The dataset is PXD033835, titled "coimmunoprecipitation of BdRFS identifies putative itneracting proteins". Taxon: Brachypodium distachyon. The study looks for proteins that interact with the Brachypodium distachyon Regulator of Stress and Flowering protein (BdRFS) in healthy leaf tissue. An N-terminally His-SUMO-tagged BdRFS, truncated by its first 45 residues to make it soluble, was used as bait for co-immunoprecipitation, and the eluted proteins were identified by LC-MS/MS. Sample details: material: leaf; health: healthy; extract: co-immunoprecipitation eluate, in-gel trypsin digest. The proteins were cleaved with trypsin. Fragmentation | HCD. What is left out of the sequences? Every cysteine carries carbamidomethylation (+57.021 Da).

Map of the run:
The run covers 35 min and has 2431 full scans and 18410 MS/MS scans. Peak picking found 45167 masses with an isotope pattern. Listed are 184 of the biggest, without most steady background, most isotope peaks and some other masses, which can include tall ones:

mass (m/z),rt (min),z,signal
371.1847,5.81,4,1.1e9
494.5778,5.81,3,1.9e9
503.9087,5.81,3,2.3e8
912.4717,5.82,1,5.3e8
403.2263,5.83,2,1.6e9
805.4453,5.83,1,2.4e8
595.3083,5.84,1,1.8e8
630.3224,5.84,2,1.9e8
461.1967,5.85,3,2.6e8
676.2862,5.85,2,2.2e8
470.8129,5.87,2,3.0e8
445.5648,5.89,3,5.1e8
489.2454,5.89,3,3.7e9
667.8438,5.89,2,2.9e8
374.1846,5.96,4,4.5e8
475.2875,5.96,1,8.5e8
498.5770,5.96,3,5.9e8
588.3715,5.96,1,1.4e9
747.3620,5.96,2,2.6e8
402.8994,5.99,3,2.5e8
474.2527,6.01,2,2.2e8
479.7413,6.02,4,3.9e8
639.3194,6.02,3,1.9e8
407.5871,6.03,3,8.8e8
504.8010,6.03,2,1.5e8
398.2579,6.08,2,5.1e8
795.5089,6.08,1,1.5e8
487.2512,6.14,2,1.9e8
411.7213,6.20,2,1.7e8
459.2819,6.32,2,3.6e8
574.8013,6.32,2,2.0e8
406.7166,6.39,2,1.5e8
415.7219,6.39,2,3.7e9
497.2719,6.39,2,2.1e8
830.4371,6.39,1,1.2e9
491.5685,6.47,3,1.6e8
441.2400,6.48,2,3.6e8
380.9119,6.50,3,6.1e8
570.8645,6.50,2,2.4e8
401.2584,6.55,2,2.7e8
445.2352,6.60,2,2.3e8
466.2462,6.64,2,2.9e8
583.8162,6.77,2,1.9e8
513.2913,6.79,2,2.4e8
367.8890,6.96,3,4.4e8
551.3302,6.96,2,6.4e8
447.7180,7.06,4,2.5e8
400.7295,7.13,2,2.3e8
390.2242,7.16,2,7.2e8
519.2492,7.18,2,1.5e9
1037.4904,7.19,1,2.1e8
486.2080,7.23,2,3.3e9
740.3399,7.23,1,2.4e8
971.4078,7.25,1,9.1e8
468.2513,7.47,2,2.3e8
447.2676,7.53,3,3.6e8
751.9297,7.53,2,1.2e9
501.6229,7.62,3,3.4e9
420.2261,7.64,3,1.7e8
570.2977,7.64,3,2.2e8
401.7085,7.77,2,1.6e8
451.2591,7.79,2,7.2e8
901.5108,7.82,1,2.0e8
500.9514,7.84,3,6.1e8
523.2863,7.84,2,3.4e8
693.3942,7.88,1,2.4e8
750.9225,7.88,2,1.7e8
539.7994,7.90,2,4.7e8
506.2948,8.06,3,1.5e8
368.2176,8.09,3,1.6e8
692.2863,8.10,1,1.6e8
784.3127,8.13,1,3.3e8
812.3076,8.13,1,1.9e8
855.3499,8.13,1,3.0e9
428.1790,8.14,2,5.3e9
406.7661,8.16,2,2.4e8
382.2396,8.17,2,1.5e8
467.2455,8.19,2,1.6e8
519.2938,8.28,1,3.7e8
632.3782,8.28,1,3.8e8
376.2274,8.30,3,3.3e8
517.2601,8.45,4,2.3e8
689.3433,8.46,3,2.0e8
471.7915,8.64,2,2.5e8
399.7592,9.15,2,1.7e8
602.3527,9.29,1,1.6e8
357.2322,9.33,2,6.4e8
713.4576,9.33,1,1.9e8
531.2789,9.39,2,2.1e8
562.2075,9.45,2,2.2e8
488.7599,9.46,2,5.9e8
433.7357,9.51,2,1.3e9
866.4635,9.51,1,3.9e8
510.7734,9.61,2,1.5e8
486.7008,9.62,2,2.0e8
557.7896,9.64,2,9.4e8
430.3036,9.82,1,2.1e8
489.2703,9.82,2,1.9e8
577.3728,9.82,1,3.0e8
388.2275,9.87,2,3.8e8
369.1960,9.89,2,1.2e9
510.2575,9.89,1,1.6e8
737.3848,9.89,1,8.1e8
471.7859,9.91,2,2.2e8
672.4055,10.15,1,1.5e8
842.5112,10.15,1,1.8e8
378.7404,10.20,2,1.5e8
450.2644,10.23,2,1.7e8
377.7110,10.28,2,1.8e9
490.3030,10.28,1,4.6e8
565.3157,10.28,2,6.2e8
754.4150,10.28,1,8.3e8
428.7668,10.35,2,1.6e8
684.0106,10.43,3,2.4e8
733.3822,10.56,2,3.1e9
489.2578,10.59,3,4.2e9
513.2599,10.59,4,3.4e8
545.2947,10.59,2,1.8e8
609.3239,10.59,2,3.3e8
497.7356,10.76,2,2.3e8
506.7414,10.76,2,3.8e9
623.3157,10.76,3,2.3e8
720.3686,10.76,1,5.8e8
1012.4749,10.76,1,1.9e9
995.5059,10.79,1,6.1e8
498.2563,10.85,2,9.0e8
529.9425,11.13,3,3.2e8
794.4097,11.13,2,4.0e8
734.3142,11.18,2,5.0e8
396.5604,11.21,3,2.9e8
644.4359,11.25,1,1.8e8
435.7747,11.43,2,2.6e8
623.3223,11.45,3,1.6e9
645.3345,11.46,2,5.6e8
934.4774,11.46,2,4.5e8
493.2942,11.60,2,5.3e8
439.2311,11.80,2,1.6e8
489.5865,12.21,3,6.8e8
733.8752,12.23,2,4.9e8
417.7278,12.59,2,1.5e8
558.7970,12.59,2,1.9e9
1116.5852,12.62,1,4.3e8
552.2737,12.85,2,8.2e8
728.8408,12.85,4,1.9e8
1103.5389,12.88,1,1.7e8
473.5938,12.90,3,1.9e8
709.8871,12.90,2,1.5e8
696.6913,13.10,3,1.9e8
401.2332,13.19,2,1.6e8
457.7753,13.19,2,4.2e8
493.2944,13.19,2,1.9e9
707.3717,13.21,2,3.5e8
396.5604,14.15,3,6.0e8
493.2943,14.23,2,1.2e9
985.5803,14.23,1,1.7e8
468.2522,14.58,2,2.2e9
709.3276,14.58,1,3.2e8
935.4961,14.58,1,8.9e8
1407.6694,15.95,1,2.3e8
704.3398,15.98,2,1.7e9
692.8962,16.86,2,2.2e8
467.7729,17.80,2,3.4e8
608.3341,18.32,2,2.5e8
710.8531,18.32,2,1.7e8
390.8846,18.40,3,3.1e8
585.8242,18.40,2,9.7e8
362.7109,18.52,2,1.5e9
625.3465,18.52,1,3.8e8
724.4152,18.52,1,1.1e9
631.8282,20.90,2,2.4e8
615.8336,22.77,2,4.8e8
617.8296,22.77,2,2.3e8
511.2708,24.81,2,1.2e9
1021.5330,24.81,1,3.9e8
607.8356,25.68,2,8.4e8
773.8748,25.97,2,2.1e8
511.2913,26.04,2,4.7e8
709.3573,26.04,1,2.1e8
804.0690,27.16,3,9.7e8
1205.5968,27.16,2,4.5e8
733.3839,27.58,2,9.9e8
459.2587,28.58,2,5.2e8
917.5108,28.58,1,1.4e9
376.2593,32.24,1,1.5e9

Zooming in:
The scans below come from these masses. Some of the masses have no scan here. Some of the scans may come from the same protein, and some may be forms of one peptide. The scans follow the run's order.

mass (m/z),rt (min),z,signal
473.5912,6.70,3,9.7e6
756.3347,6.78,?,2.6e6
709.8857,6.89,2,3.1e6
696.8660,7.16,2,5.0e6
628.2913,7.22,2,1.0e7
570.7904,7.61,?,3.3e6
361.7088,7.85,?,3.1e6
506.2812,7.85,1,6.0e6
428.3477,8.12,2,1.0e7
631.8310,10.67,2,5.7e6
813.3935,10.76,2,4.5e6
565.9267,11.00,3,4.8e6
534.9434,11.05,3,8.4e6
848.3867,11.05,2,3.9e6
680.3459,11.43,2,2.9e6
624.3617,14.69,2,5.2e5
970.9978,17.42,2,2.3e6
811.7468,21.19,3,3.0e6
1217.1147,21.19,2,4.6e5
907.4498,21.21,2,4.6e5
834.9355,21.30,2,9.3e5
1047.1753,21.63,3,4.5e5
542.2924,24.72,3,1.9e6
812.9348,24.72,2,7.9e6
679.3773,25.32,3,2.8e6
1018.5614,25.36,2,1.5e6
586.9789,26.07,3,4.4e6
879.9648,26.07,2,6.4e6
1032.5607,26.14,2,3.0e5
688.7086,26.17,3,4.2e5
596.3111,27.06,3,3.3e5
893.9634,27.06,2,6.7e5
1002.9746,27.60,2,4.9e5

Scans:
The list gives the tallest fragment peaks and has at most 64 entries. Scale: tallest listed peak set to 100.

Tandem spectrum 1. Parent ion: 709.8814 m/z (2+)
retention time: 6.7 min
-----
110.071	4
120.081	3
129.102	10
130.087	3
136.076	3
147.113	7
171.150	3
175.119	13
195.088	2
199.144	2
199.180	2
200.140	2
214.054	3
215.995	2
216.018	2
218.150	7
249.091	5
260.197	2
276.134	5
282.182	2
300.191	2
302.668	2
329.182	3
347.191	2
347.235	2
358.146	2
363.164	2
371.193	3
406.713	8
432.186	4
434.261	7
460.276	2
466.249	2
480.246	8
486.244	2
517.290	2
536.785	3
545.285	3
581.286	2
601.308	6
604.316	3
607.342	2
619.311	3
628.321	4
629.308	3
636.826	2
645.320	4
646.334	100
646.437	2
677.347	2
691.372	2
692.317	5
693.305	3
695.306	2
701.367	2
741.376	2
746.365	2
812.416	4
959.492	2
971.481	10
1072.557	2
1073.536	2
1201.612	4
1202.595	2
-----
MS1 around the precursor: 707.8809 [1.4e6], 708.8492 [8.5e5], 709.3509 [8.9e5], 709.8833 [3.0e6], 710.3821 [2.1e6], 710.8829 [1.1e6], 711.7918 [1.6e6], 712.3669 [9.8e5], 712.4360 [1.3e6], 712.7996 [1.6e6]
Best candidate: RGYVQHAFLEAK
Reliability: 0.99
From: FAD-binding FR-type domain-containing protein (LOC100838388, I1HJ25)
Explained peaks: 110.071 is imm(H); 120.081 is imm(F); 129.102 is y1-H2O; 130.087 is y1-NH3; 136.076 is imm(Y); 147.113 is y1; 200.140 is y2-H2O; 218.150 is y2; 329.182 is y3-H2O; 347.191 is y3; 371.193 is b6++; 406.713 is b7++; 460.276 is y4; 480.246 is b8++; 536.785 is b9++; 601.308 is b10++; 604.316 is b5; 607.342 is y5; 628.321 is b11-NH3++; 636.826 is b11++; 701.367 is prec-NH3++; 741.376 is b6; 812.416 is b7; 959.492 is b8; 1072.557 is b9; 1201.612 is b10

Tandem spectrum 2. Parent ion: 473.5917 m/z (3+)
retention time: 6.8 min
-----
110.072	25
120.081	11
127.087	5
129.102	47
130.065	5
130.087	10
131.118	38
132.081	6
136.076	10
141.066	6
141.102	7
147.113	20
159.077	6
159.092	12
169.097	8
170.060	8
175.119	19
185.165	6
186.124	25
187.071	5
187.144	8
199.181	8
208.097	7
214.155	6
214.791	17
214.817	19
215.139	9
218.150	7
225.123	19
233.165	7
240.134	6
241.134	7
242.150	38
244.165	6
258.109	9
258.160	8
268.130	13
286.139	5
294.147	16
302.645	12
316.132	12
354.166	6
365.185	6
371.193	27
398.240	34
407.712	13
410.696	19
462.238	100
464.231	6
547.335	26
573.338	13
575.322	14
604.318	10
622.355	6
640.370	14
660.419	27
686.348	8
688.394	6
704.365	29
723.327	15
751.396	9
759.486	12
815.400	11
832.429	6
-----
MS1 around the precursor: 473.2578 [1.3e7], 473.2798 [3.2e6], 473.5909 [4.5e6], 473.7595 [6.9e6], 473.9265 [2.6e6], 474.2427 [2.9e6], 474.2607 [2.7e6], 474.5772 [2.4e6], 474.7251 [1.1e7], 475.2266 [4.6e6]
Same neutral mass as scan 1, in a different charge state and at about the same time. Recurring here: that scan's b5, b6++, y1 and y2.
Best candidate: RGYVQHAFLEAK
Reliability: 0.90
From: FAD-binding FR-type domain-containing protein (LOC100838388, I1HJ25)
Explained peaks: 110.072 is imm(H); 120.081 is imm(F); 129.102 is y1-H2O; 130.087 is y1-NH3; 136.076 is imm(Y); 147.113 is y1; 218.150 is y2; 294.147 is b5-NH3++; 371.193 is b6++; 604.318 is b5

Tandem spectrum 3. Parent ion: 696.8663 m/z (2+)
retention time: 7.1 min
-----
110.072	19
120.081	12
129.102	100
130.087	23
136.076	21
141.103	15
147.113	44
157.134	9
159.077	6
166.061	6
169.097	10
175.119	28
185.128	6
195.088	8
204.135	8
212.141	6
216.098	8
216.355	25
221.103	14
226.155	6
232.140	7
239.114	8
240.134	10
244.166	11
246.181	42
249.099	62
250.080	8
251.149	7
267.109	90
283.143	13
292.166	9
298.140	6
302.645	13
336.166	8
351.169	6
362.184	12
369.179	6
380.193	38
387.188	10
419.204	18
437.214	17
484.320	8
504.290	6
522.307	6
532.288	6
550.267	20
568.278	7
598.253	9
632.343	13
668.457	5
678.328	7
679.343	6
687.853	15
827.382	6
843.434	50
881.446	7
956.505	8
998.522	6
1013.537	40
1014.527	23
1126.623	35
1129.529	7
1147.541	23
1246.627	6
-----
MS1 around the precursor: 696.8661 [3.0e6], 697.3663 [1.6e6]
Best candidate: EHLGLPNRDDVK
Reliability: 0.99
From: ThiC-associated domain-containing protein (LOC100843013, I1GPL5)
Explained peaks: 110.072 is imm(H); 129.102 is y1-H2O; 130.087 is y1-NH3; 147.113 is y1; 239.114 is a2; 246.181 is y2; 249.099 is b2-H2O; 251.149 is int(HL); 267.109 is b2; 362.184 is b3-H2O; 380.193 is b3; 419.204 is b4-H2O; 437.214 is b4; 532.288 is b5-H2O; 632.343 is y5; 843.434 is y7; 1013.537 is y9; 1126.623 is y10; 1129.529 is b10-H2O; 1147.541 is b10; 1246.627 is b11

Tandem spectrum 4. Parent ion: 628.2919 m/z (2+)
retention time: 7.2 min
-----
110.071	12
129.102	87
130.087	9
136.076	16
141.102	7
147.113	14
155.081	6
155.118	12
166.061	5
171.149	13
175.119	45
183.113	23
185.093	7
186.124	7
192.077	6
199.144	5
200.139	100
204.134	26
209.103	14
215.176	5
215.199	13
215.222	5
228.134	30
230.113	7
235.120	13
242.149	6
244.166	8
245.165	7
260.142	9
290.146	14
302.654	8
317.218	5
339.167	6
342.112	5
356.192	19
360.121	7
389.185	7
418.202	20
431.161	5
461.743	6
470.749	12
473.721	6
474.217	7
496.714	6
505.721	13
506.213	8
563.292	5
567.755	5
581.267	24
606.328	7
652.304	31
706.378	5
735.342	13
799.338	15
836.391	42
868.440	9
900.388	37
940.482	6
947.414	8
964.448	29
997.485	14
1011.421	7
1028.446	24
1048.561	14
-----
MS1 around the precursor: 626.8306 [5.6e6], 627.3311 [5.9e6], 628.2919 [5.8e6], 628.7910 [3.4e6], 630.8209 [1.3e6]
Best candidate: NLQTM[+15.9949]AYQDR
Reliability: 0.99
From: FAD-binding FR-type domain-containing protein (LOC100838388, I1HJ25)
Explained peaks: 136.076 is imm(Y); 175.119 is y1; 200.139 is a2; 228.134 is b2; 230.113 is int(QT); 242.149 is int(LQ); 290.146 is y2; 339.167 is b3-NH3; 356.192 is b3; 418.202 is y3; 505.721 is y8-H2O++; 506.213 is y8-NH3++; 581.267 is y4; 652.304 is y5; 735.342 is y6-CH4SO; 799.338 is y6; 836.391 is y7-CH4SO; 900.388 is y7; 964.448 is y8-CH4SO; 1011.421 is y8-NH3; 1028.446 is y8

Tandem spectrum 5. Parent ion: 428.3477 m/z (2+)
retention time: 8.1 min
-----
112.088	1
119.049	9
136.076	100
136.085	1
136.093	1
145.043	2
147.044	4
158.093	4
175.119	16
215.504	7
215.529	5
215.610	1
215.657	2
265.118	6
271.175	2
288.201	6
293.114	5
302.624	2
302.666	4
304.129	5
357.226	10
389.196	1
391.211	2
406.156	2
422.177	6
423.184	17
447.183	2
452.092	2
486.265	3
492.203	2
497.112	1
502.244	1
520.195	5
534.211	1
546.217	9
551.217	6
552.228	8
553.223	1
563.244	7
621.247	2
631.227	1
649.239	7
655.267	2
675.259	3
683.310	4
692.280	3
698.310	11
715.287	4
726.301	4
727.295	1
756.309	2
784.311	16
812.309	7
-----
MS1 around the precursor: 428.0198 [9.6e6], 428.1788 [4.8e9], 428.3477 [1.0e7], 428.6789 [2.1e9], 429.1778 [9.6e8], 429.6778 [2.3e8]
Best candidate: none found

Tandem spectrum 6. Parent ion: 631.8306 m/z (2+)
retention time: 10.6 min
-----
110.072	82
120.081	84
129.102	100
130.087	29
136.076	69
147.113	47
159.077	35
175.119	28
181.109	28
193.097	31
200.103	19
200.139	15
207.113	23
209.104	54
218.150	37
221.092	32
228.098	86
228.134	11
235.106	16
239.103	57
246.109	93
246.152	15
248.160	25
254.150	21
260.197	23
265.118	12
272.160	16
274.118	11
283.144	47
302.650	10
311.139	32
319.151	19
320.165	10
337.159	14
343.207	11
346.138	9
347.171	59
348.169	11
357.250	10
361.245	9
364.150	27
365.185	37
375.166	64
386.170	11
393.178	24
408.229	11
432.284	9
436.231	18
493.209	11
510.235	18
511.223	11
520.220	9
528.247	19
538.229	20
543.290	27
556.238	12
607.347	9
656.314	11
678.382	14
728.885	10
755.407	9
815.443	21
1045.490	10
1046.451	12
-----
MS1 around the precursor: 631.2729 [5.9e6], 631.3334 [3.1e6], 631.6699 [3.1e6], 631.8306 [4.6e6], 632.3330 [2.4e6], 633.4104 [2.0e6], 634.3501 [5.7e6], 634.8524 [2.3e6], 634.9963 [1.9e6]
Against scan 1, the neutral mass is about 156.10 Da lighter. Shared peaks include scan 1's y1, y2 and y5. Moved by the same mass: that scan's b7 to 656.314 (b6 here).
Best candidate: GYVQHAFLEAK
Reliability: 0.99
From: FAD-binding FR-type domain-containing protein (LOC100838388, I1HJ25)
Explained peaks: 110.072 is imm(H); 120.081 is imm(F); 129.102 is y1-H2O; 130.087 is y1-NH3; 136.076 is imm(Y); 147.113 is y1; 193.097 is a2; 200.139 is y2-H2O; 218.150 is y2; 221.092 is b2; 320.165 is b3; 408.229 is y7++; 436.231 is int(VQHA); 607.347 is y5; 656.314 is b6; 678.382 is y6; 815.443 is y7

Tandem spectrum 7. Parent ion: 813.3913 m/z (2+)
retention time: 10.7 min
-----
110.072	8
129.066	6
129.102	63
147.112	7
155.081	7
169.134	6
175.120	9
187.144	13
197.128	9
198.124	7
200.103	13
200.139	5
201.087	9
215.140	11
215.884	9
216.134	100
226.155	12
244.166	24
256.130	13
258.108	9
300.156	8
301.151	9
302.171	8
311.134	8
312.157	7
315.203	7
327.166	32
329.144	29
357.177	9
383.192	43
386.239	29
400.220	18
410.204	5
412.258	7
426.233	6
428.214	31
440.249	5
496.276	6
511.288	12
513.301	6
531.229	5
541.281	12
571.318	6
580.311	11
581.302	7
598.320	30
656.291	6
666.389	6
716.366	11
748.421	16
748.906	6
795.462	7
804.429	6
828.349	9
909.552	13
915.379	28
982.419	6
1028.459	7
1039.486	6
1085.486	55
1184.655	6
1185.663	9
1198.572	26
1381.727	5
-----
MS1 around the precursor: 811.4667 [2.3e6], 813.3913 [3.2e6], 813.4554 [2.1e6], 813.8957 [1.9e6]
Best candidate: AGAEVIGISGDDAAS[+27.9949]HK
Reliability: 0.85
From: thioredoxin-dependent peroxiredoxin (LOC100838766, A0A0Q3H912)
Explained peaks: 110.072 is imm(H); 129.066 is b2; 129.102 is y1-H2O; 147.112 is y1; 200.103 is b3; 258.108 is int(GAE); 300.156 is int(AEV); 301.151 is a4; 311.134 is b4-H2O; 329.144 is b4; 357.177 is int(GAEV); 400.220 is a5; 410.204 is b5-H2O; 428.214 is b5; 580.311 is b7-H2O; 598.320 is b7; 828.349 is y8; 915.379 is y9; 1028.459 is y10; 1085.486 is y11; 1198.572 is y12

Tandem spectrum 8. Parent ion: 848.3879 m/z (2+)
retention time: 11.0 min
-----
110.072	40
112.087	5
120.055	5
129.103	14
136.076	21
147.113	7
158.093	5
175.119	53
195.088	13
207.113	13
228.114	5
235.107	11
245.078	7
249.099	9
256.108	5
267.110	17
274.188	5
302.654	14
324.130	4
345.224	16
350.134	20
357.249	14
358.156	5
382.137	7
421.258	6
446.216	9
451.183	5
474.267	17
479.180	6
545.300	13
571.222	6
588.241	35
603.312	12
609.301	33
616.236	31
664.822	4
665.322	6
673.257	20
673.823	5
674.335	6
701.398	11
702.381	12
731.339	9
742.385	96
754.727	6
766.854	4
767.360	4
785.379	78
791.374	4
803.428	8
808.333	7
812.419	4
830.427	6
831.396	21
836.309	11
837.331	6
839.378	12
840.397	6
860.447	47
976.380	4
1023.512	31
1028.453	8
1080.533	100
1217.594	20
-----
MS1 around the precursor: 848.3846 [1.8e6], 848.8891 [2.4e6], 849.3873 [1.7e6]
Best candidate: YADEHGYGTVEEAVR
Reliability: 0.99
From: ThiC-associated domain-containing protein (LOC100843013, I1GPL5)
Explained peaks: 110.072 is imm(H); 112.087 is imm(R-NH3); 136.076 is imm(Y); 158.093 is y1-NH3; 175.119 is y1; 195.088 is int(HG); 207.113 is a2; 235.107 is b2; 245.078 is int(DE); 249.099 is int(EH-H2O); 267.110 is int(EH); 274.188 is y2; 324.130 is int(EHG); 345.224 is y3; 350.134 is b3; 382.137 is int(DEH); 451.183 is a4; 474.267 is y4; 479.180 is b4; 588.241 is a5; 603.312 is y5; 609.301 is y11++; 616.236 is b5; 664.822 is y12-H2O++; 665.322 is y12-H2O++ 13C; 673.257 is b6; 673.823 is y12++; 702.381 is y6; 731.339 is y13++; 766.854 is y14++; 767.360 is y14++ 13C; 803.428 is y7; 839.378 is prec-H2O++; 860.447 is y8; 976.380 is b9-H2O; 1023.512 is y9; 1080.533 is y10; 1217.594 is y11

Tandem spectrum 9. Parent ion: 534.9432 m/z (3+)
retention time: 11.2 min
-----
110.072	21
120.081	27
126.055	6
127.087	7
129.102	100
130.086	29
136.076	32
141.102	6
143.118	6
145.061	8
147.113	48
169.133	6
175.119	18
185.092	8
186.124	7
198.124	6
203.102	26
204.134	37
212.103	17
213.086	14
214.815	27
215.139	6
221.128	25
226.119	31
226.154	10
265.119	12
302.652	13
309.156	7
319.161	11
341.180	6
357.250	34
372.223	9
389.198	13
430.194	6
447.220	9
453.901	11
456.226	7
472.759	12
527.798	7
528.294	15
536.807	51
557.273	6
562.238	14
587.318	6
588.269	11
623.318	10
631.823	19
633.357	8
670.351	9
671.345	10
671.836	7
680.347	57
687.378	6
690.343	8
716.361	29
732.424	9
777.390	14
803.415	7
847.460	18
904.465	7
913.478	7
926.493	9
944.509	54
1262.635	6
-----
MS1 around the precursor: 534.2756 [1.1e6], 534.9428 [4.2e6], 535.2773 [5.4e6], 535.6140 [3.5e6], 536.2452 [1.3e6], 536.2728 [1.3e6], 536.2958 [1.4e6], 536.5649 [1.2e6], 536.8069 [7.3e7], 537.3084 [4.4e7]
Best candidate: GSVPPNFTLKDQDGK
Reliability: 0.99
From: thioredoxin-dependent peroxiredoxin (LOC100838766, A0A0Q3H912)
Explained peaks: 120.081 is imm(F); 129.102 is y1-H2O; 130.086 is y1-NH3; 145.061 is b2; 147.113 is y1; 186.124 is y2-H2O; 204.134 is y2; 226.119 is b3-H2O; 309.156 is int(PPN); 319.161 is y3; 341.180 is b4; 430.194 is y4-NH3; 447.220 is y4; 453.901 is y12+++; 456.226 is int(PPNF); 557.273 is int(PPNFT); 562.238 is y5; 623.318 is y11-NH3++; 631.823 is y11++; 670.351 is int(PPNFTL); 671.345 is y12-H2O++; 671.836 is y12-NH3++; 680.347 is y12++; 690.343 is y6; 803.415 is y7; 904.465 is y8; 913.478 is b9; 1262.635 is y11

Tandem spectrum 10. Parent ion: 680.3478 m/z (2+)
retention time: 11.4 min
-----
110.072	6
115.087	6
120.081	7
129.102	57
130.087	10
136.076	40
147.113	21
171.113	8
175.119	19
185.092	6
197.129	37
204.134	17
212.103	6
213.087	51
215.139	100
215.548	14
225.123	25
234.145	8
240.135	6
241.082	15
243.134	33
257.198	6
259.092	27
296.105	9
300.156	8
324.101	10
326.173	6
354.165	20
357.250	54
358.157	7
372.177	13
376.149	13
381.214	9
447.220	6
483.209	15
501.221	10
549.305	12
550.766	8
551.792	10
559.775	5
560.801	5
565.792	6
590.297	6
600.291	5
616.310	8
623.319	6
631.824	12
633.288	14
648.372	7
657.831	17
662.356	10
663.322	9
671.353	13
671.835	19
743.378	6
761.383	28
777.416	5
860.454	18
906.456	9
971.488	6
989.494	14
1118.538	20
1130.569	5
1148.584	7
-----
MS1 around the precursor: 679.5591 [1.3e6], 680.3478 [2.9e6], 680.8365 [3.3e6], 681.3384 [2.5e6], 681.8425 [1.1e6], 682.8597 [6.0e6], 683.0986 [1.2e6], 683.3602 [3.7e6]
Compared with scan 9, this peptide measures about 243.13 Da lighter. Recurring here: scan 9's y1, y2, y4 and y11++.
Best candidate: PPNFTLKDQDGK
Reliability: 0.55
From: thioredoxin-dependent peroxiredoxin (LOC100838766, A0A0Q3H912), if the peptide is right
Explained peaks: 120.081 is imm(F); 129.102 is y1-H2O; 130.087 is y1-NH3; 147.113 is y1; 204.134 is y2; 447.220 is y4; 623.319 is y11-NH3++; 631.824 is y11++; 671.353 is prec-H2O++; 671.835 is prec-NH3++

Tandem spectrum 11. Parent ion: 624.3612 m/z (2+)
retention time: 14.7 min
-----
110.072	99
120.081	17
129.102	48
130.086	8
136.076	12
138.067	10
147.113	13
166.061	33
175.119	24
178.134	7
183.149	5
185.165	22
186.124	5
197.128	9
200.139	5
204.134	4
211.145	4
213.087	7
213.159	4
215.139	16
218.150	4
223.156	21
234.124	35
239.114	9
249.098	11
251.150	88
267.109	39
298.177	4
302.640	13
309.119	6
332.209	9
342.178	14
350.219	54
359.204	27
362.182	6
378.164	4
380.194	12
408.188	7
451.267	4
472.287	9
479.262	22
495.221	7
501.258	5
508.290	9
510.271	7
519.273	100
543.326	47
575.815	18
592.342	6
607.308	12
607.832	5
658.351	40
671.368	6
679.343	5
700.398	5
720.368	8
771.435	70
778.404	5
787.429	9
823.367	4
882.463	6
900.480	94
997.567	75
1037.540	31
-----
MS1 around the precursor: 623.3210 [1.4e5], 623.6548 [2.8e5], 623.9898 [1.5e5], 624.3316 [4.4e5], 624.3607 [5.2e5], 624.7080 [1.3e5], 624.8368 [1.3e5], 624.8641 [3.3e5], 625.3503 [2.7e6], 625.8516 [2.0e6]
Best candidate: LHPLSPEVISR
Reliability: 0.55
From: protein-synthesizing GTPase (LOC100837926, I1IGR7), if the peptide is right
Explained peaks: 110.072 is imm(H); 175.119 is y1; 223.156 is a2; 251.150 is b2; 298.177 is int(PLS); 700.398 is y6; 787.429 is y7; 997.567 is y9

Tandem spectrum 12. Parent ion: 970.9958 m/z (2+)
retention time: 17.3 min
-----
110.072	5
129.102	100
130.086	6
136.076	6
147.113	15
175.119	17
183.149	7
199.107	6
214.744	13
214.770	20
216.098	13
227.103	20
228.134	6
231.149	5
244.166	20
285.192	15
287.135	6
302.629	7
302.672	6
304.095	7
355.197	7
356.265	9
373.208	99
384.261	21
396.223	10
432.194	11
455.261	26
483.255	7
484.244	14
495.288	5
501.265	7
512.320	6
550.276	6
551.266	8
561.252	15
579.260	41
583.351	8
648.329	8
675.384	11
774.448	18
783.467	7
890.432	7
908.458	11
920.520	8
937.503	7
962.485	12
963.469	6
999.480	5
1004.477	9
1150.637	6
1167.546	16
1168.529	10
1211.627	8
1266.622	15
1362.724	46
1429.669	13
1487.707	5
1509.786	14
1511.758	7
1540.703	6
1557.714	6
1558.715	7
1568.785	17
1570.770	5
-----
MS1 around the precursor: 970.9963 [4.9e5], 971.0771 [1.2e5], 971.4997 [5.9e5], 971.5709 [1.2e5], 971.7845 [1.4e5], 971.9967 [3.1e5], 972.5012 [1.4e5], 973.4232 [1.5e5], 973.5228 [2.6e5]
Best candidate: KGVVQYVYNNQFQPEK
Reliability: 0.99
From: thioredoxin-dependent peroxiredoxin (LOC100838766, A0A0Q3H912)
Explained peaks: 129.102 is y1-H2O; 130.086 is y1-NH3; 136.076 is imm(Y); 147.113 is y1; 285.192 is b3; 355.197 is y3-H2O; 356.265 is a4; 373.208 is y3; 384.261 is b4; 483.255 is y4-H2O; 484.244 is y4-NH3; 495.288 is b5-NH3; 501.265 is y4; 512.320 is b5; 648.329 is y5; 675.384 is b6; 774.448 is b7; 890.432 is y7; 937.503 is b8; 962.485 is prec-NH3++; 1004.477 is y8; 1167.546 is y9; 1266.622 is y10; 1429.669 is y11; 1540.703 is y12-NH3; 1557.714 is y12; 1558.715 is y12 13C; 1568.785 is b13

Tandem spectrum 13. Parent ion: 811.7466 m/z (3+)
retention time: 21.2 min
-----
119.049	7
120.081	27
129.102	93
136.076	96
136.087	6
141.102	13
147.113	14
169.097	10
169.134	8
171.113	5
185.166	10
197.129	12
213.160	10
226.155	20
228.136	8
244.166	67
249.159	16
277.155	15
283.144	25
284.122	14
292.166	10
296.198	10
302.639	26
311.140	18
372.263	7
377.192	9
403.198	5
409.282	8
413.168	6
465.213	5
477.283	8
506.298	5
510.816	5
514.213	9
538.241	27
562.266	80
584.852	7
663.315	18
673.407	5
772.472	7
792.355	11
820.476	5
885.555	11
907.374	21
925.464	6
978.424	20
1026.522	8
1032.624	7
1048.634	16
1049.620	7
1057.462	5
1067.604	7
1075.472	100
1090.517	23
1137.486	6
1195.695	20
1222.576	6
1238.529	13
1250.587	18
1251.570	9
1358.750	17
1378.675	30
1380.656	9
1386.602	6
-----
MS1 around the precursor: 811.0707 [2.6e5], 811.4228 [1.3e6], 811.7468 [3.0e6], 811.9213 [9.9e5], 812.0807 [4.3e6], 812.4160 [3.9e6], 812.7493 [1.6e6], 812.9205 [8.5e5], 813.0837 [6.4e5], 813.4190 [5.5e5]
Best candidate: YKGKPVVLYFYPADETPGCTK
Reliability: 0.99
From: thioredoxin-dependent peroxiredoxin (LOC100838766, A0A0Q3H912)
Explained peaks: 120.081 is imm(F); 129.102 is y1-H2O; 136.076 is imm(Y); 141.102 is int(PA-CO); 147.113 is y1; 169.097 is int(PA); 169.134 is int(PV-CO); 185.166 is int(VL-CO); 197.129 is int(PV); 213.160 is int(VL); 226.155 is int(KP); 249.159 is int(LY-CO); 277.155 is int(LY); 283.144 is int(YF-CO); 284.122 is int(PAD); 292.166 is b2; 296.198 is int(PVV); 311.140 is int(YF); 409.282 is int(PVVL); 413.168 is int(PADE); 465.213 is y4; 477.283 is b4; 514.213 is int(PADET); 538.241 is y10++; 562.266 is y5; 663.315 is y6; 673.407 is b6; 772.472 is b7; 792.355 is y7; 885.555 is b8; 907.374 is y8; 978.424 is y9; 1057.462 is y10-H2O; 1075.472 is y10; 1195.695 is b10; 1238.529 is y11; 1358.750 is b11

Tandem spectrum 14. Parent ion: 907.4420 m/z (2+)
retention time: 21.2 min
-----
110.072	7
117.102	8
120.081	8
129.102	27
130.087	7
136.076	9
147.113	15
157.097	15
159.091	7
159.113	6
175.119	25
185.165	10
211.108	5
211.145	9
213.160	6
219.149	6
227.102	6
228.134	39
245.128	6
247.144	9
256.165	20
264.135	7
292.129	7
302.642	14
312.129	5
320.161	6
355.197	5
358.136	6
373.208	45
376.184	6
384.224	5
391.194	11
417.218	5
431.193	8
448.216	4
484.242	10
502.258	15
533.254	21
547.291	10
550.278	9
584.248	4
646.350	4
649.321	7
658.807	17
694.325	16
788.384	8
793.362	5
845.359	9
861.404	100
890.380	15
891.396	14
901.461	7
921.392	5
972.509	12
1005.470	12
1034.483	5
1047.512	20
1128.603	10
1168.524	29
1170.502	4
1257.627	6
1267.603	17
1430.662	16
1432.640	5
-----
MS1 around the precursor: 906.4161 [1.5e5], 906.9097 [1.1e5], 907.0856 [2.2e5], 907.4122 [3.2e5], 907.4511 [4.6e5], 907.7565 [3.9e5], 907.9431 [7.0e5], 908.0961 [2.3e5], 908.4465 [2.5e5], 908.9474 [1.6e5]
Best candidate: GVVQYVYNNQFQ[+0.9840]PEK
Reliability: 0.98
From: thioredoxin-dependent peroxiredoxin (LOC100838766, A0A0Q3H912)
Explained peaks: 120.081 is imm(F); 129.102 is a2; 130.087 is y1-NH3; 136.076 is imm(Y); 147.113 is y1; 157.097 is b2; 256.165 is b3; 355.197 is y3-H2O; 373.208 is y3; 384.224 is b4; 484.242 is y4-H2O; 502.258 is y4; 547.291 is b5; 646.350 is b6; 649.321 is y5; 1005.470 is y8; 1168.524 is y9; 1267.603 is y10; 1430.662 is y11

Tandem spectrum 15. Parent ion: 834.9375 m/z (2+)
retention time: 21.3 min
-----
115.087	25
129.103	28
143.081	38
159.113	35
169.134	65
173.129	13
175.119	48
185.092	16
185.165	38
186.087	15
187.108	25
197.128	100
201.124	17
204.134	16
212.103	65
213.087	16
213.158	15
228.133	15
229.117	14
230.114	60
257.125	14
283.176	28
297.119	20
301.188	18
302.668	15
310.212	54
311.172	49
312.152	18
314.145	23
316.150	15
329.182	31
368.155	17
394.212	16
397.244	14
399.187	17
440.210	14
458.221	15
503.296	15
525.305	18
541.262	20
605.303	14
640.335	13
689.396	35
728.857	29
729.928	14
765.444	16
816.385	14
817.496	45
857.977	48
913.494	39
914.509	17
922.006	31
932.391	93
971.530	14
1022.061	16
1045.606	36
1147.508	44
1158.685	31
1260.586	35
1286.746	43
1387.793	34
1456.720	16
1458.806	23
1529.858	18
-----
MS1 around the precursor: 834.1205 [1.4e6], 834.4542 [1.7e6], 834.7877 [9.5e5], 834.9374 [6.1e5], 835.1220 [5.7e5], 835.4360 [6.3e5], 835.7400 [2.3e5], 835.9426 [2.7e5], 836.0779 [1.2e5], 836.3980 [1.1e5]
Best candidate: IVPVLSQPDDSWQGK
Reliability: 0.90
From: FAD-binding FR-type domain-containing protein (LOC100838388, I1HJ25)
Explained peaks: 129.103 is y1-H2O; 185.165 is a2; 187.108 is y2-NH3; 204.134 is y2; 213.158 is b2; 310.212 is b3; 605.303 is y5; 728.857 is y13++; 1147.508 is y10; 1260.586 is y11; 1456.720 is y13

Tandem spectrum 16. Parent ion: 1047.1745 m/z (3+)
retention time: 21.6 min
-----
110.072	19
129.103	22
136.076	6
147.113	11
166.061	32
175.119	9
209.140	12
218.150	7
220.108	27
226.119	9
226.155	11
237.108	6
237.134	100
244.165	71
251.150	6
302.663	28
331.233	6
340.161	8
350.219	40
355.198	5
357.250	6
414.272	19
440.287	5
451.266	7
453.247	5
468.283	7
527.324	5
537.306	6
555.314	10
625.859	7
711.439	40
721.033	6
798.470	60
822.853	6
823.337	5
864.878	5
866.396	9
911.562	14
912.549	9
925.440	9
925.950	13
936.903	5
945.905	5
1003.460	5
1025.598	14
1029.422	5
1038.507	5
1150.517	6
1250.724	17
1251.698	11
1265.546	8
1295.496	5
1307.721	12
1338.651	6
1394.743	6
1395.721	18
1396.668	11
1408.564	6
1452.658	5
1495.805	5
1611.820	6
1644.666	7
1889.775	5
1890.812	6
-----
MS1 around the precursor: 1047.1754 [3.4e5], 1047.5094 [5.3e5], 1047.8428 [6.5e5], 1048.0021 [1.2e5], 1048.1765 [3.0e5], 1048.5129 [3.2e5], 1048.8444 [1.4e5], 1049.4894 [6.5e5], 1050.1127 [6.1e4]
Best candidate: VHLTGDNEHFDTYDTSGPQNISPSLGLPK
Reliability: 0.99
From: ThiC-associated domain-containing protein (LOC100843013, I1GPL5)
Explained peaks: 110.072 is imm(H); 129.103 is y1-H2O; 136.076 is imm(Y); 147.113 is y1; 209.140 is a2; 226.119 is int(PQ); 226.155 is y2-H2O; 237.134 is b2; 244.165 is y2; 251.150 is int(HL); 340.161 is int(PQN); 350.219 is b3; 355.198 is int(PSLG); 357.250 is y3; 414.272 is y4; 451.266 is b4; 453.247 is int(PQNI); 468.283 is int(PSLGL); 625.859 is y12++; 711.439 is y7; 798.470 is y8; 822.853 is b14++; 866.396 is b8; 911.562 is y9; 936.903 is b17-NH3++; 1003.460 is b9; 1025.598 is y10; 1150.517 is b10; 1250.724 is y12; 1265.546 is b11; 1307.721 is y13; 1394.743 is y14; 1495.805 is y15; 1644.666 is b14; 1889.775 is b17

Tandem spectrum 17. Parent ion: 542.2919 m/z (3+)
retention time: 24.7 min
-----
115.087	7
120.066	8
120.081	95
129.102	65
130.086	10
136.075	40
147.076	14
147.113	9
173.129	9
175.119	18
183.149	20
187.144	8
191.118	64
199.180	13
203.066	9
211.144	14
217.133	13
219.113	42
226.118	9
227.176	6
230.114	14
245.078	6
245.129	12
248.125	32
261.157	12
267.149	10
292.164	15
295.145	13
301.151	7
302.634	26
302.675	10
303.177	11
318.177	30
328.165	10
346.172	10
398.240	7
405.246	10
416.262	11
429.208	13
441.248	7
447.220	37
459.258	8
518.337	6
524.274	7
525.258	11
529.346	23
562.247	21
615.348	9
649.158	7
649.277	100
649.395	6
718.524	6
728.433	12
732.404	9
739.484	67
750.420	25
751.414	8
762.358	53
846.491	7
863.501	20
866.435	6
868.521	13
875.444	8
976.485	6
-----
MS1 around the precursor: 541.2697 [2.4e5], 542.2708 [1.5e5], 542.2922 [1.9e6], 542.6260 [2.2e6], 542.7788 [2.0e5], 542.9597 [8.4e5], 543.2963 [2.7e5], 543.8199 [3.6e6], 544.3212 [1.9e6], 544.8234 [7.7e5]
Best candidate: YKLPFTLLSDEGNK
Reliability: 0.99
From: thioredoxin-dependent peroxiredoxin (LOC100838766, A0A0Q3H912)
Explained peaks: 120.081 is imm(F); 129.102 is y1-H2O; 130.086 is y1-NH3; 136.075 is imm(Y); 147.113 is y1; 183.149 is int(LP-CO); 199.180 is int(LL-CO); 203.066 is int(SD); 211.144 is int(LP); 217.133 is int(PF-CO); 227.176 is int(LL); 245.078 is int(DE); 245.129 is int(PF); 261.157 is y2; 292.164 is b2; 301.151 is y3-NH3; 318.177 is y3; 405.246 is b3; 429.208 is y4-H2O; 447.220 is y4; 459.258 is int(LPFT); 562.247 is y5; 649.277 is y6; 732.404 is b6-H2O; 750.420 is b6; 762.358 is y7; 863.501 is b7; 875.444 is y8; 976.485 is y9

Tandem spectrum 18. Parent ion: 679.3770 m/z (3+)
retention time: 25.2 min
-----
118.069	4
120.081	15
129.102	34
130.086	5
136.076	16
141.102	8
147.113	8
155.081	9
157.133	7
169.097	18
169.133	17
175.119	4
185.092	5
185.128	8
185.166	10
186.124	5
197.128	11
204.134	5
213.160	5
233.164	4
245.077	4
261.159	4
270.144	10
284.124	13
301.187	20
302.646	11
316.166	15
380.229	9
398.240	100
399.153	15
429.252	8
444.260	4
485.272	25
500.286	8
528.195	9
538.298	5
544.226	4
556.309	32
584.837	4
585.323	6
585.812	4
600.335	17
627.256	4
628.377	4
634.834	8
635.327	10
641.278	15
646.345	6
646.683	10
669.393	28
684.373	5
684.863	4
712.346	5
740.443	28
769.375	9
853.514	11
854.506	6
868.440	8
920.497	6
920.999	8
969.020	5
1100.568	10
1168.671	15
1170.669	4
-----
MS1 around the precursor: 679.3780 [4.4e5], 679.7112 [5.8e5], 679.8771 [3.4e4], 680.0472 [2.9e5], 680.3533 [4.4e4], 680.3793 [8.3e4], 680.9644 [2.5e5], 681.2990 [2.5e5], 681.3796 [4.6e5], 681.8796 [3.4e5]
Best candidate: VPGEDELKPAFLAIASPPGK
Reliability: 0.99
From: FAD-binding FR-type domain-containing protein (LOC100838388, I1HJ25)
Explained peaks: 120.081 is imm(F); 129.102 is y1-H2O; 130.086 is y1-NH3; 141.102 is int(PA-CO); 147.113 is y1; 155.081 is int(PG); 157.133 is int(LA-CO); 169.097 is int(PA); 169.133 is a2; 185.092 is int(SP); 185.128 is int(LA); 186.124 is y2-H2O; 197.128 is b2; 204.134 is y2; 233.164 is int(FL-CO); 245.077 is int(ED); 261.159 is int(FL); 270.144 is y6-NH3++; 284.124 is int(PGE); 301.187 is y3; 316.166 is int(PAF); 380.229 is y4-H2O; 398.240 is y4; 399.153 is int(PGED); 429.252 is int(PAFL); 444.260 is int(KPAF); 485.272 is y5; 500.286 is int(PAFLA); 528.195 is int(PGEDE); 538.298 is y6-H2O; 556.309 is y6; 584.837 is y12++; 627.256 is b6; 641.278 is int(PGEDEL); 669.393 is y7; 853.514 is y9; 868.440 is b8; 920.497 is y18++; 920.999 is y18++ 13C; 969.020 is y19++; 1168.671 is y12

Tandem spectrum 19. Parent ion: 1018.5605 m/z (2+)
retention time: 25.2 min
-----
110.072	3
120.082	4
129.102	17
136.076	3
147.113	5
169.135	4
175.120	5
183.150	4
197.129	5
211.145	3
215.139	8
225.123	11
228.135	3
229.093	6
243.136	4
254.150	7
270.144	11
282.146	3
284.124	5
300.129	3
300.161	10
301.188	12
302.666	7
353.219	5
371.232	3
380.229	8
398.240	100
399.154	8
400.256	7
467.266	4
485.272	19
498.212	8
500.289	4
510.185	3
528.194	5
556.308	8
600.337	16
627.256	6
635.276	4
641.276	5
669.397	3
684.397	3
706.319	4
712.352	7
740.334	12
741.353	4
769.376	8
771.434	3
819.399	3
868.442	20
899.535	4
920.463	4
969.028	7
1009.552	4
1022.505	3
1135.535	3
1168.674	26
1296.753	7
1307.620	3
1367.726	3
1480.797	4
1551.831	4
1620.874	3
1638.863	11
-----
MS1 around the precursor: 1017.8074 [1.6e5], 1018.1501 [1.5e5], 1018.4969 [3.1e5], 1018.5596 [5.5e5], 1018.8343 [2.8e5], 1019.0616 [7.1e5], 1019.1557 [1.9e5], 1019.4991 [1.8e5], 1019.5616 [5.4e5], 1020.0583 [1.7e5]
Same neutral mass as scan 18, at another charge and at about the same time. The peaks in common include that scan's y1, y3, y4, y5, y6, y7, y12 and y19++.
Best candidate: VPGEDELKPAFLAIASPPGK
Reliability: 0.99
From: FAD-binding FR-type domain-containing protein (LOC100838388, I1HJ25)
Explained peaks: 120.082 is imm(F); 129.102 is y1-H2O; 147.113 is y1; 169.135 is a2; 197.129 is b2; 215.139 is int(EL-CO); 225.123 is int(EL-H2O); 243.136 is int(EL); 254.150 is b3; 282.146 is int(SPP); 284.124 is int(PGE); 301.188 is y3; 353.219 is int(ELK-H2O); 371.232 is int(ELK); 380.229 is y4-H2O; 398.240 is y4; 399.154 is int(PGED); 467.266 is y5-H2O; 485.272 is y5; 498.212 is b5; 500.289 is int(PAFLA); 528.194 is int(PGEDE); 556.308 is y6; 627.256 is b6; 641.276 is int(PGEDEL); 669.397 is y7; 712.352 is a7; 740.334 is b7; 868.442 is b8; 969.028 is y19++; 1009.552 is prec-H2O++; 1168.674 is y12; 1296.753 is y13; 1367.726 is b13; 1480.797 is b14; 1551.831 is b15; 1620.874 is b16-H2O; 1638.863 is b16

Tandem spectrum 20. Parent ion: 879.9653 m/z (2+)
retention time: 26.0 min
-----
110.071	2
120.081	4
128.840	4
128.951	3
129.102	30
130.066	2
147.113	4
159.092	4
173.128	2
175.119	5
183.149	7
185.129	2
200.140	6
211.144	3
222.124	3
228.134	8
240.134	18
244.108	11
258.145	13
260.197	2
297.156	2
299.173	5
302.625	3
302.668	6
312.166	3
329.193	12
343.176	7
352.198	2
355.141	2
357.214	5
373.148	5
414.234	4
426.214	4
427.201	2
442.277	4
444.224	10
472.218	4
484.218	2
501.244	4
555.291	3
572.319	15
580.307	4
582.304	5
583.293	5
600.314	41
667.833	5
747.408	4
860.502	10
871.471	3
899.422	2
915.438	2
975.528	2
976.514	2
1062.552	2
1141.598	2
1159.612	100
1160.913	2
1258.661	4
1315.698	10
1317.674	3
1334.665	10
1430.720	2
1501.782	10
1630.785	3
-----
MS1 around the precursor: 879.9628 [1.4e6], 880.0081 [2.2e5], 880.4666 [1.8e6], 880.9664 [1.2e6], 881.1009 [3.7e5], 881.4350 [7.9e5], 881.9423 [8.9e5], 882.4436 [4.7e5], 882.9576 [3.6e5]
Best candidate: KEWGVPSDLFGTLPGR
Reliability: 0.99
From: thioredoxin-dependent peroxiredoxin (LOC100838766, A0A0Q3H912)
Explained peaks: 120.081 is imm(F); 159.092 is imm(W); 175.119 is y1; 183.149 is int(LP-CO); 211.144 is int(LP); 240.134 is b2-H2O; 244.108 is int(WG); 258.145 is b2; 312.166 is y3-NH3; 329.193 is y3; 343.176 is int(WGV); 355.141 is int(EWG-H2O); 373.148 is int(EWG); 426.214 is b3-H2O; 427.201 is b3-NH3; 442.277 is y4; 444.224 is b3; 472.218 is int(EWGV); 484.218 is b4-NH3; 501.244 is b4; 572.319 is a5; 580.307 is y11++; 582.304 is b5-H2O; 583.293 is b5-NH3; 600.314 is b5; 747.408 is y7; 860.502 is y8; 899.422 is b8; 975.528 is y9; 1062.552 is y10; 1141.598 is y11-H2O; 1159.612 is y11; 1258.661 is y12; 1315.698 is y13; 1430.720 is b13; 1501.782 is y14

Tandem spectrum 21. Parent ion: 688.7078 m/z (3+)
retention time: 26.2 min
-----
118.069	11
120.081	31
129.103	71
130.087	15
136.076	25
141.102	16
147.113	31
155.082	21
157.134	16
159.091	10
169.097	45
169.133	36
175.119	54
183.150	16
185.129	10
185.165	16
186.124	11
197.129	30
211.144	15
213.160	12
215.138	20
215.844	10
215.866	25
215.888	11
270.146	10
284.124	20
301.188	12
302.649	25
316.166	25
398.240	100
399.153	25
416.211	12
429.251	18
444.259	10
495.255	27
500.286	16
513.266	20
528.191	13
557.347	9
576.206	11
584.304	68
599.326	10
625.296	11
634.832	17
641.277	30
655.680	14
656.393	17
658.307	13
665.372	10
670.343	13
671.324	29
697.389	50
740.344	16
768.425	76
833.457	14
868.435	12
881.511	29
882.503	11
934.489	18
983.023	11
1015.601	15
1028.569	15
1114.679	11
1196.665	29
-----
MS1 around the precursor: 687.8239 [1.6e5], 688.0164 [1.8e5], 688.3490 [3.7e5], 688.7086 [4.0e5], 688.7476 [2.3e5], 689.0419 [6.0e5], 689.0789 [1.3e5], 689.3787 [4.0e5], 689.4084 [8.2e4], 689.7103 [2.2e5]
Compared with scan 18, the neutral mass is about 27.99 Da heavier. Shared peaks include that scan's b2, b8, y1, y3 and y4. Shifted by that mass: scan 18's y5 to 513.266, y6 to 584.304, y7 to 697.389, y9 to 881.511, y12 to 1196.665.
Best candidate: VPGEDELKPAFLAIAS[+27.9949]PPGK
Reliability: 0.90
From: FAD-binding FR-type domain-containing protein (LOC100838388, I1HJ25)
Explained peaks: 120.081 is imm(F); 129.103 is y1-H2O; 130.087 is y1-NH3; 141.102 is int(PA-CO); 147.113 is y1; 155.082 is int(PG); 157.134 is int(LA-CO); 169.097 is int(PA); 169.133 is a2; 185.129 is int(LA); 186.124 is y2-H2O; 197.129 is b2; 284.124 is int(PGE); 301.188 is y3; 316.166 is int(PAF); 398.240 is y4; 399.153 is int(PGED); 429.251 is int(PAFL); 444.259 is int(KPAF); 495.255 is y5-H2O; 500.286 is int(PAFLA); 513.266 is y5; 528.191 is int(PGEDE); 584.304 is y6; 641.277 is int(PGEDEL); 655.680 is y19+++; 697.389 is y7; 740.344 is b7; 768.425 is y8; 868.435 is b8; 881.511 is y9; 934.489 is y18++; 983.023 is y19++; 1028.569 is y10; 1196.665 is y12

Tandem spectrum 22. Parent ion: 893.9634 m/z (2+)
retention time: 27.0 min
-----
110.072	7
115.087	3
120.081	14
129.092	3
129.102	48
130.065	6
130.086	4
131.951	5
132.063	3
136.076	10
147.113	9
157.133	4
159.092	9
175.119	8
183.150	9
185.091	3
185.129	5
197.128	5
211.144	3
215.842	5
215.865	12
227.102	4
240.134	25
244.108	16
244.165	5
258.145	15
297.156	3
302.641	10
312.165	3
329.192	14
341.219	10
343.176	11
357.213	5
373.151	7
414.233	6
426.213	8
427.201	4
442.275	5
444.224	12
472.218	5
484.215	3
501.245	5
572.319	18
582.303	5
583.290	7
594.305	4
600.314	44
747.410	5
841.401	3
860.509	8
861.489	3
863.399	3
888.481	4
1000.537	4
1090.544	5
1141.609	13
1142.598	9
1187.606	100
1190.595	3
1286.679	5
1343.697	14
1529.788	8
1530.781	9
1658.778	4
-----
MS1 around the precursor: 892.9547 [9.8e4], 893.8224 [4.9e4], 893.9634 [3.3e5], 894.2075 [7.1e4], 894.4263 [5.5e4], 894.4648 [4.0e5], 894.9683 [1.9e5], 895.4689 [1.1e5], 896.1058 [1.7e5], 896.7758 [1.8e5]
Against scan 20, the neutral mass is about 28.00 Da heavier. Recurring here: that scan's b3, b4, b5, y1, y3, y4, y7 and y8. Moved by the same mass, divided by the ion's charge: that scan's y10 to 1090.544, y11 to 1187.606, y11++ to 594.305, y12 to 1286.679, y13 to 1343.697.
Best candidate: KEWGVPS[+27.9949]DLFGTLPGR
Reliability: 0.85
From: thioredoxin-dependent peroxiredoxin (LOC100838766, A0A0Q3H912)
Explained peaks: 120.081 is imm(F); 159.092 is imm(W); 175.119 is y1; 183.150 is int(LP-CO); 197.128 is int(VP); 211.144 is int(LP); 240.134 is b2-H2O; 244.108 is int(WG); 258.145 is b2; 312.165 is y3-NH3; 329.192 is y3; 343.176 is int(WGV); 373.151 is int(EWG); 426.213 is b3-H2O; 427.201 is b3-NH3; 442.275 is y4; 444.224 is b3; 472.218 is int(EWGV); 484.215 is b4-NH3; 501.245 is b4; 572.319 is a5; 582.303 is b5-H2O; 583.290 is b5-NH3; 594.305 is y11++; 600.314 is b5; 747.410 is y7; 860.509 is y8; 1090.544 is y10; 1187.606 is y11; 1286.679 is y12; 1343.697 is y13; 1529.788 is y14; 1530.781 is y14 13C

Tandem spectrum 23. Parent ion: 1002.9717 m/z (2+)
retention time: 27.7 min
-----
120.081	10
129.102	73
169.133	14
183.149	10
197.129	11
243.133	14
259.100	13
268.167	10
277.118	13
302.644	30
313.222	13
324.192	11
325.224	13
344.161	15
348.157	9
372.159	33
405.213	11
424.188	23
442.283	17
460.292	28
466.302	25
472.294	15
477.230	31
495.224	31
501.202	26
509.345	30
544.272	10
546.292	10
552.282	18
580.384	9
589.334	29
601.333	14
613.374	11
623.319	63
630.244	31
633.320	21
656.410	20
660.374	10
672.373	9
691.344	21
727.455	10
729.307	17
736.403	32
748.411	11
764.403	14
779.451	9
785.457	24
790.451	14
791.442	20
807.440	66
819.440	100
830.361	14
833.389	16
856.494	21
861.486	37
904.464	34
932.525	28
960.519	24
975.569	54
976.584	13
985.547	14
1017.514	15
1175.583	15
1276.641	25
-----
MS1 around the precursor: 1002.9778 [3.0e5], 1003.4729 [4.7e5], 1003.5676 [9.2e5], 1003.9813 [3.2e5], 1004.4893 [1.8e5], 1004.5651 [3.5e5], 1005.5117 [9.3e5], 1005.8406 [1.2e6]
Best candidate: [-17.0265]-QM[+15.9949]IEEVTSALAAEGVSQDK
Reliability: 0.90
From: FAD-binding FR-type domain-containing protein (LOC100838388, I1HJ25)
Explained peaks: 129.102 is y1-H2O; 344.161 is a3; 372.159 is b3; 477.230 is y4; 501.202 is b4; 630.244 is b5; 633.320 is y6; 729.307 is b6; 830.361 is b7; 1017.514 is y10; 1175.583 is y12; 1276.641 is y13

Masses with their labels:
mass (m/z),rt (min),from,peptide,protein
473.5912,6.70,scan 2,RGYVQHAFLEAK,FAD-binding FR-type domain-containing protein (I1HJ25)
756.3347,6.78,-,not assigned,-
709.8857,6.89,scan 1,RGYVQHAFLEAK,FAD-binding FR-type domain-containing protein (I1HJ25)
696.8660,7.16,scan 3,EHLGLPNRDDVK,ThiC-associated domain-containing protein (I1GPL5)
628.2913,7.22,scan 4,NLQTM[+15.9949]AYQDR,FAD-binding FR-type domain-containing protein (I1HJ25)
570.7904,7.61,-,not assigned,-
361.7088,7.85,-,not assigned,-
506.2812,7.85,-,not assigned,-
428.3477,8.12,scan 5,not assigned,-
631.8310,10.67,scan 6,GYVQHAFLEAK,FAD-binding FR-type domain-containing protein (I1HJ25)
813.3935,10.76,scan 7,AGAEVIGISGDDAAS[+27.9949]HK,thioredoxin-dependent peroxiredoxin (A0A0Q3H912)
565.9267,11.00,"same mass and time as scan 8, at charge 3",YADEHGYGTVEEAVR,ThiC-associated domain-containing protein (I1GPL5)
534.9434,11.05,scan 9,GSVPPNFTLKDQDGK,thioredoxin-dependent peroxiredoxin (A0A0Q3H912)
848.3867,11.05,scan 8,YADEHGYGTVEEAVR,ThiC-associated domain-containing protein (I1GPL5)
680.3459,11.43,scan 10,PPNFTLKDQDGK (uncertain),"thioredoxin-dependent peroxiredoxin (A0A0Q3H912), if the peptide is right"
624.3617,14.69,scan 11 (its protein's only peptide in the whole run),LHPLSPEVISR (uncertain),"protein-synthesizing GTPase (I1IGR7), if the peptide is right (rests on one peptide)"
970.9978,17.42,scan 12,KGVVQYVYNNQFQPEK,thioredoxin-dependent peroxiredoxin (A0A0Q3H912)
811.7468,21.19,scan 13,YKGKPVVLYFYPADETPGCTK,thioredoxin-dependent peroxiredoxin (A0A0Q3H912)
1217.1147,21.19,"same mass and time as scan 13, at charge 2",YKGKPVVLYFYPADETPGCTK,thioredoxin-dependent peroxiredoxin (A0A0Q3H912)
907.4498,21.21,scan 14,GVVQYVYNNQFQ[+0.9840]PEK,thioredoxin-dependent peroxiredoxin (A0A0Q3H912)
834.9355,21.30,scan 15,IVPVLSQPDDSWQGK,FAD-binding FR-type domain-containing protein (I1HJ25)
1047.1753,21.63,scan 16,VHLTGDNEHFDTYDTSGPQNISPSLGLPK,ThiC-associated domain-containing protein (I1GPL5)
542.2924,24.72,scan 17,YKLPFTLLSDEGNK,thioredoxin-dependent peroxiredoxin (A0A0Q3H912)
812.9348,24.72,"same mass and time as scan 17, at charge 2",YKLPFTLLSDEGNK,thioredoxin-dependent peroxiredoxin (A0A0Q3H912)
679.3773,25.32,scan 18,VPGEDELKPAFLAIASPPGK,FAD-binding FR-type domain-containing protein (I1HJ25)
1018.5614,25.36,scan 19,VPGEDELKPAFLAIASPPGK,FAD-binding FR-type domain-containing protein (I1HJ25)
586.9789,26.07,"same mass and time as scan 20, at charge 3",KEWGVPSDLFGTLPGR,thioredoxin-dependent peroxiredoxin (A0A0Q3H912)
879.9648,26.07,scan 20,KEWGVPSDLFGTLPGR,thioredoxin-dependent peroxiredoxin (A0A0Q3H912)
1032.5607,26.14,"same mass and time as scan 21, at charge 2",VPGEDELKPAFLAIAS[+27.9949]PPGK,FAD-binding FR-type domain-containing protein (I1HJ25)
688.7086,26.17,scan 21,VPGEDELKPAFLAIAS[+27.9949]PPGK,FAD-binding FR-type domain-containing protein (I1HJ25)
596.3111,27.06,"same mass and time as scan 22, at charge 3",KEWGVPS[+27.9949]DLFGTLPGR,thioredoxin-dependent peroxiredoxin (A0A0Q3H912)
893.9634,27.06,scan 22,KEWGVPS[+27.9949]DLFGTLPGR,thioredoxin-dependent peroxiredoxin (A0A0Q3H912)
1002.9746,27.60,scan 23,[-17.0265]-QM[+15.9949]IEEVTSALAAEGVSQDK,FAD-binding FR-type domain-containing protein (I1HJ25)

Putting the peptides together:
- Scans 1, 2, 4, 6, 15, 18, 19, 21 and 23: 6 peptides of FAD-binding FR-type domain-containing protein (LOC100838388, I1HJ25). These scans cover residues 97-116, 203-212, 223-249 and 266-284 of its 289 residues.
- Scans 3, 8 and 16: 3 peptides of ThiC-associated domain-containing protein (LOC100843013, I1GPL5). These scans cover residues 119-147, 490-501 and 590-604 of its 643 residues.
- Scans 7, 9, 12, 13, 14, 17, 20 and 22: 7 peptides of thioredoxin-dependent peroxiredoxin (LOC100838766, A0A0Q3H912). These scans cover residues 74-88, 95-115, 312-328, 334-347, 350-365 and 373-388 of its 400 residues. Scan 10 may belong here too.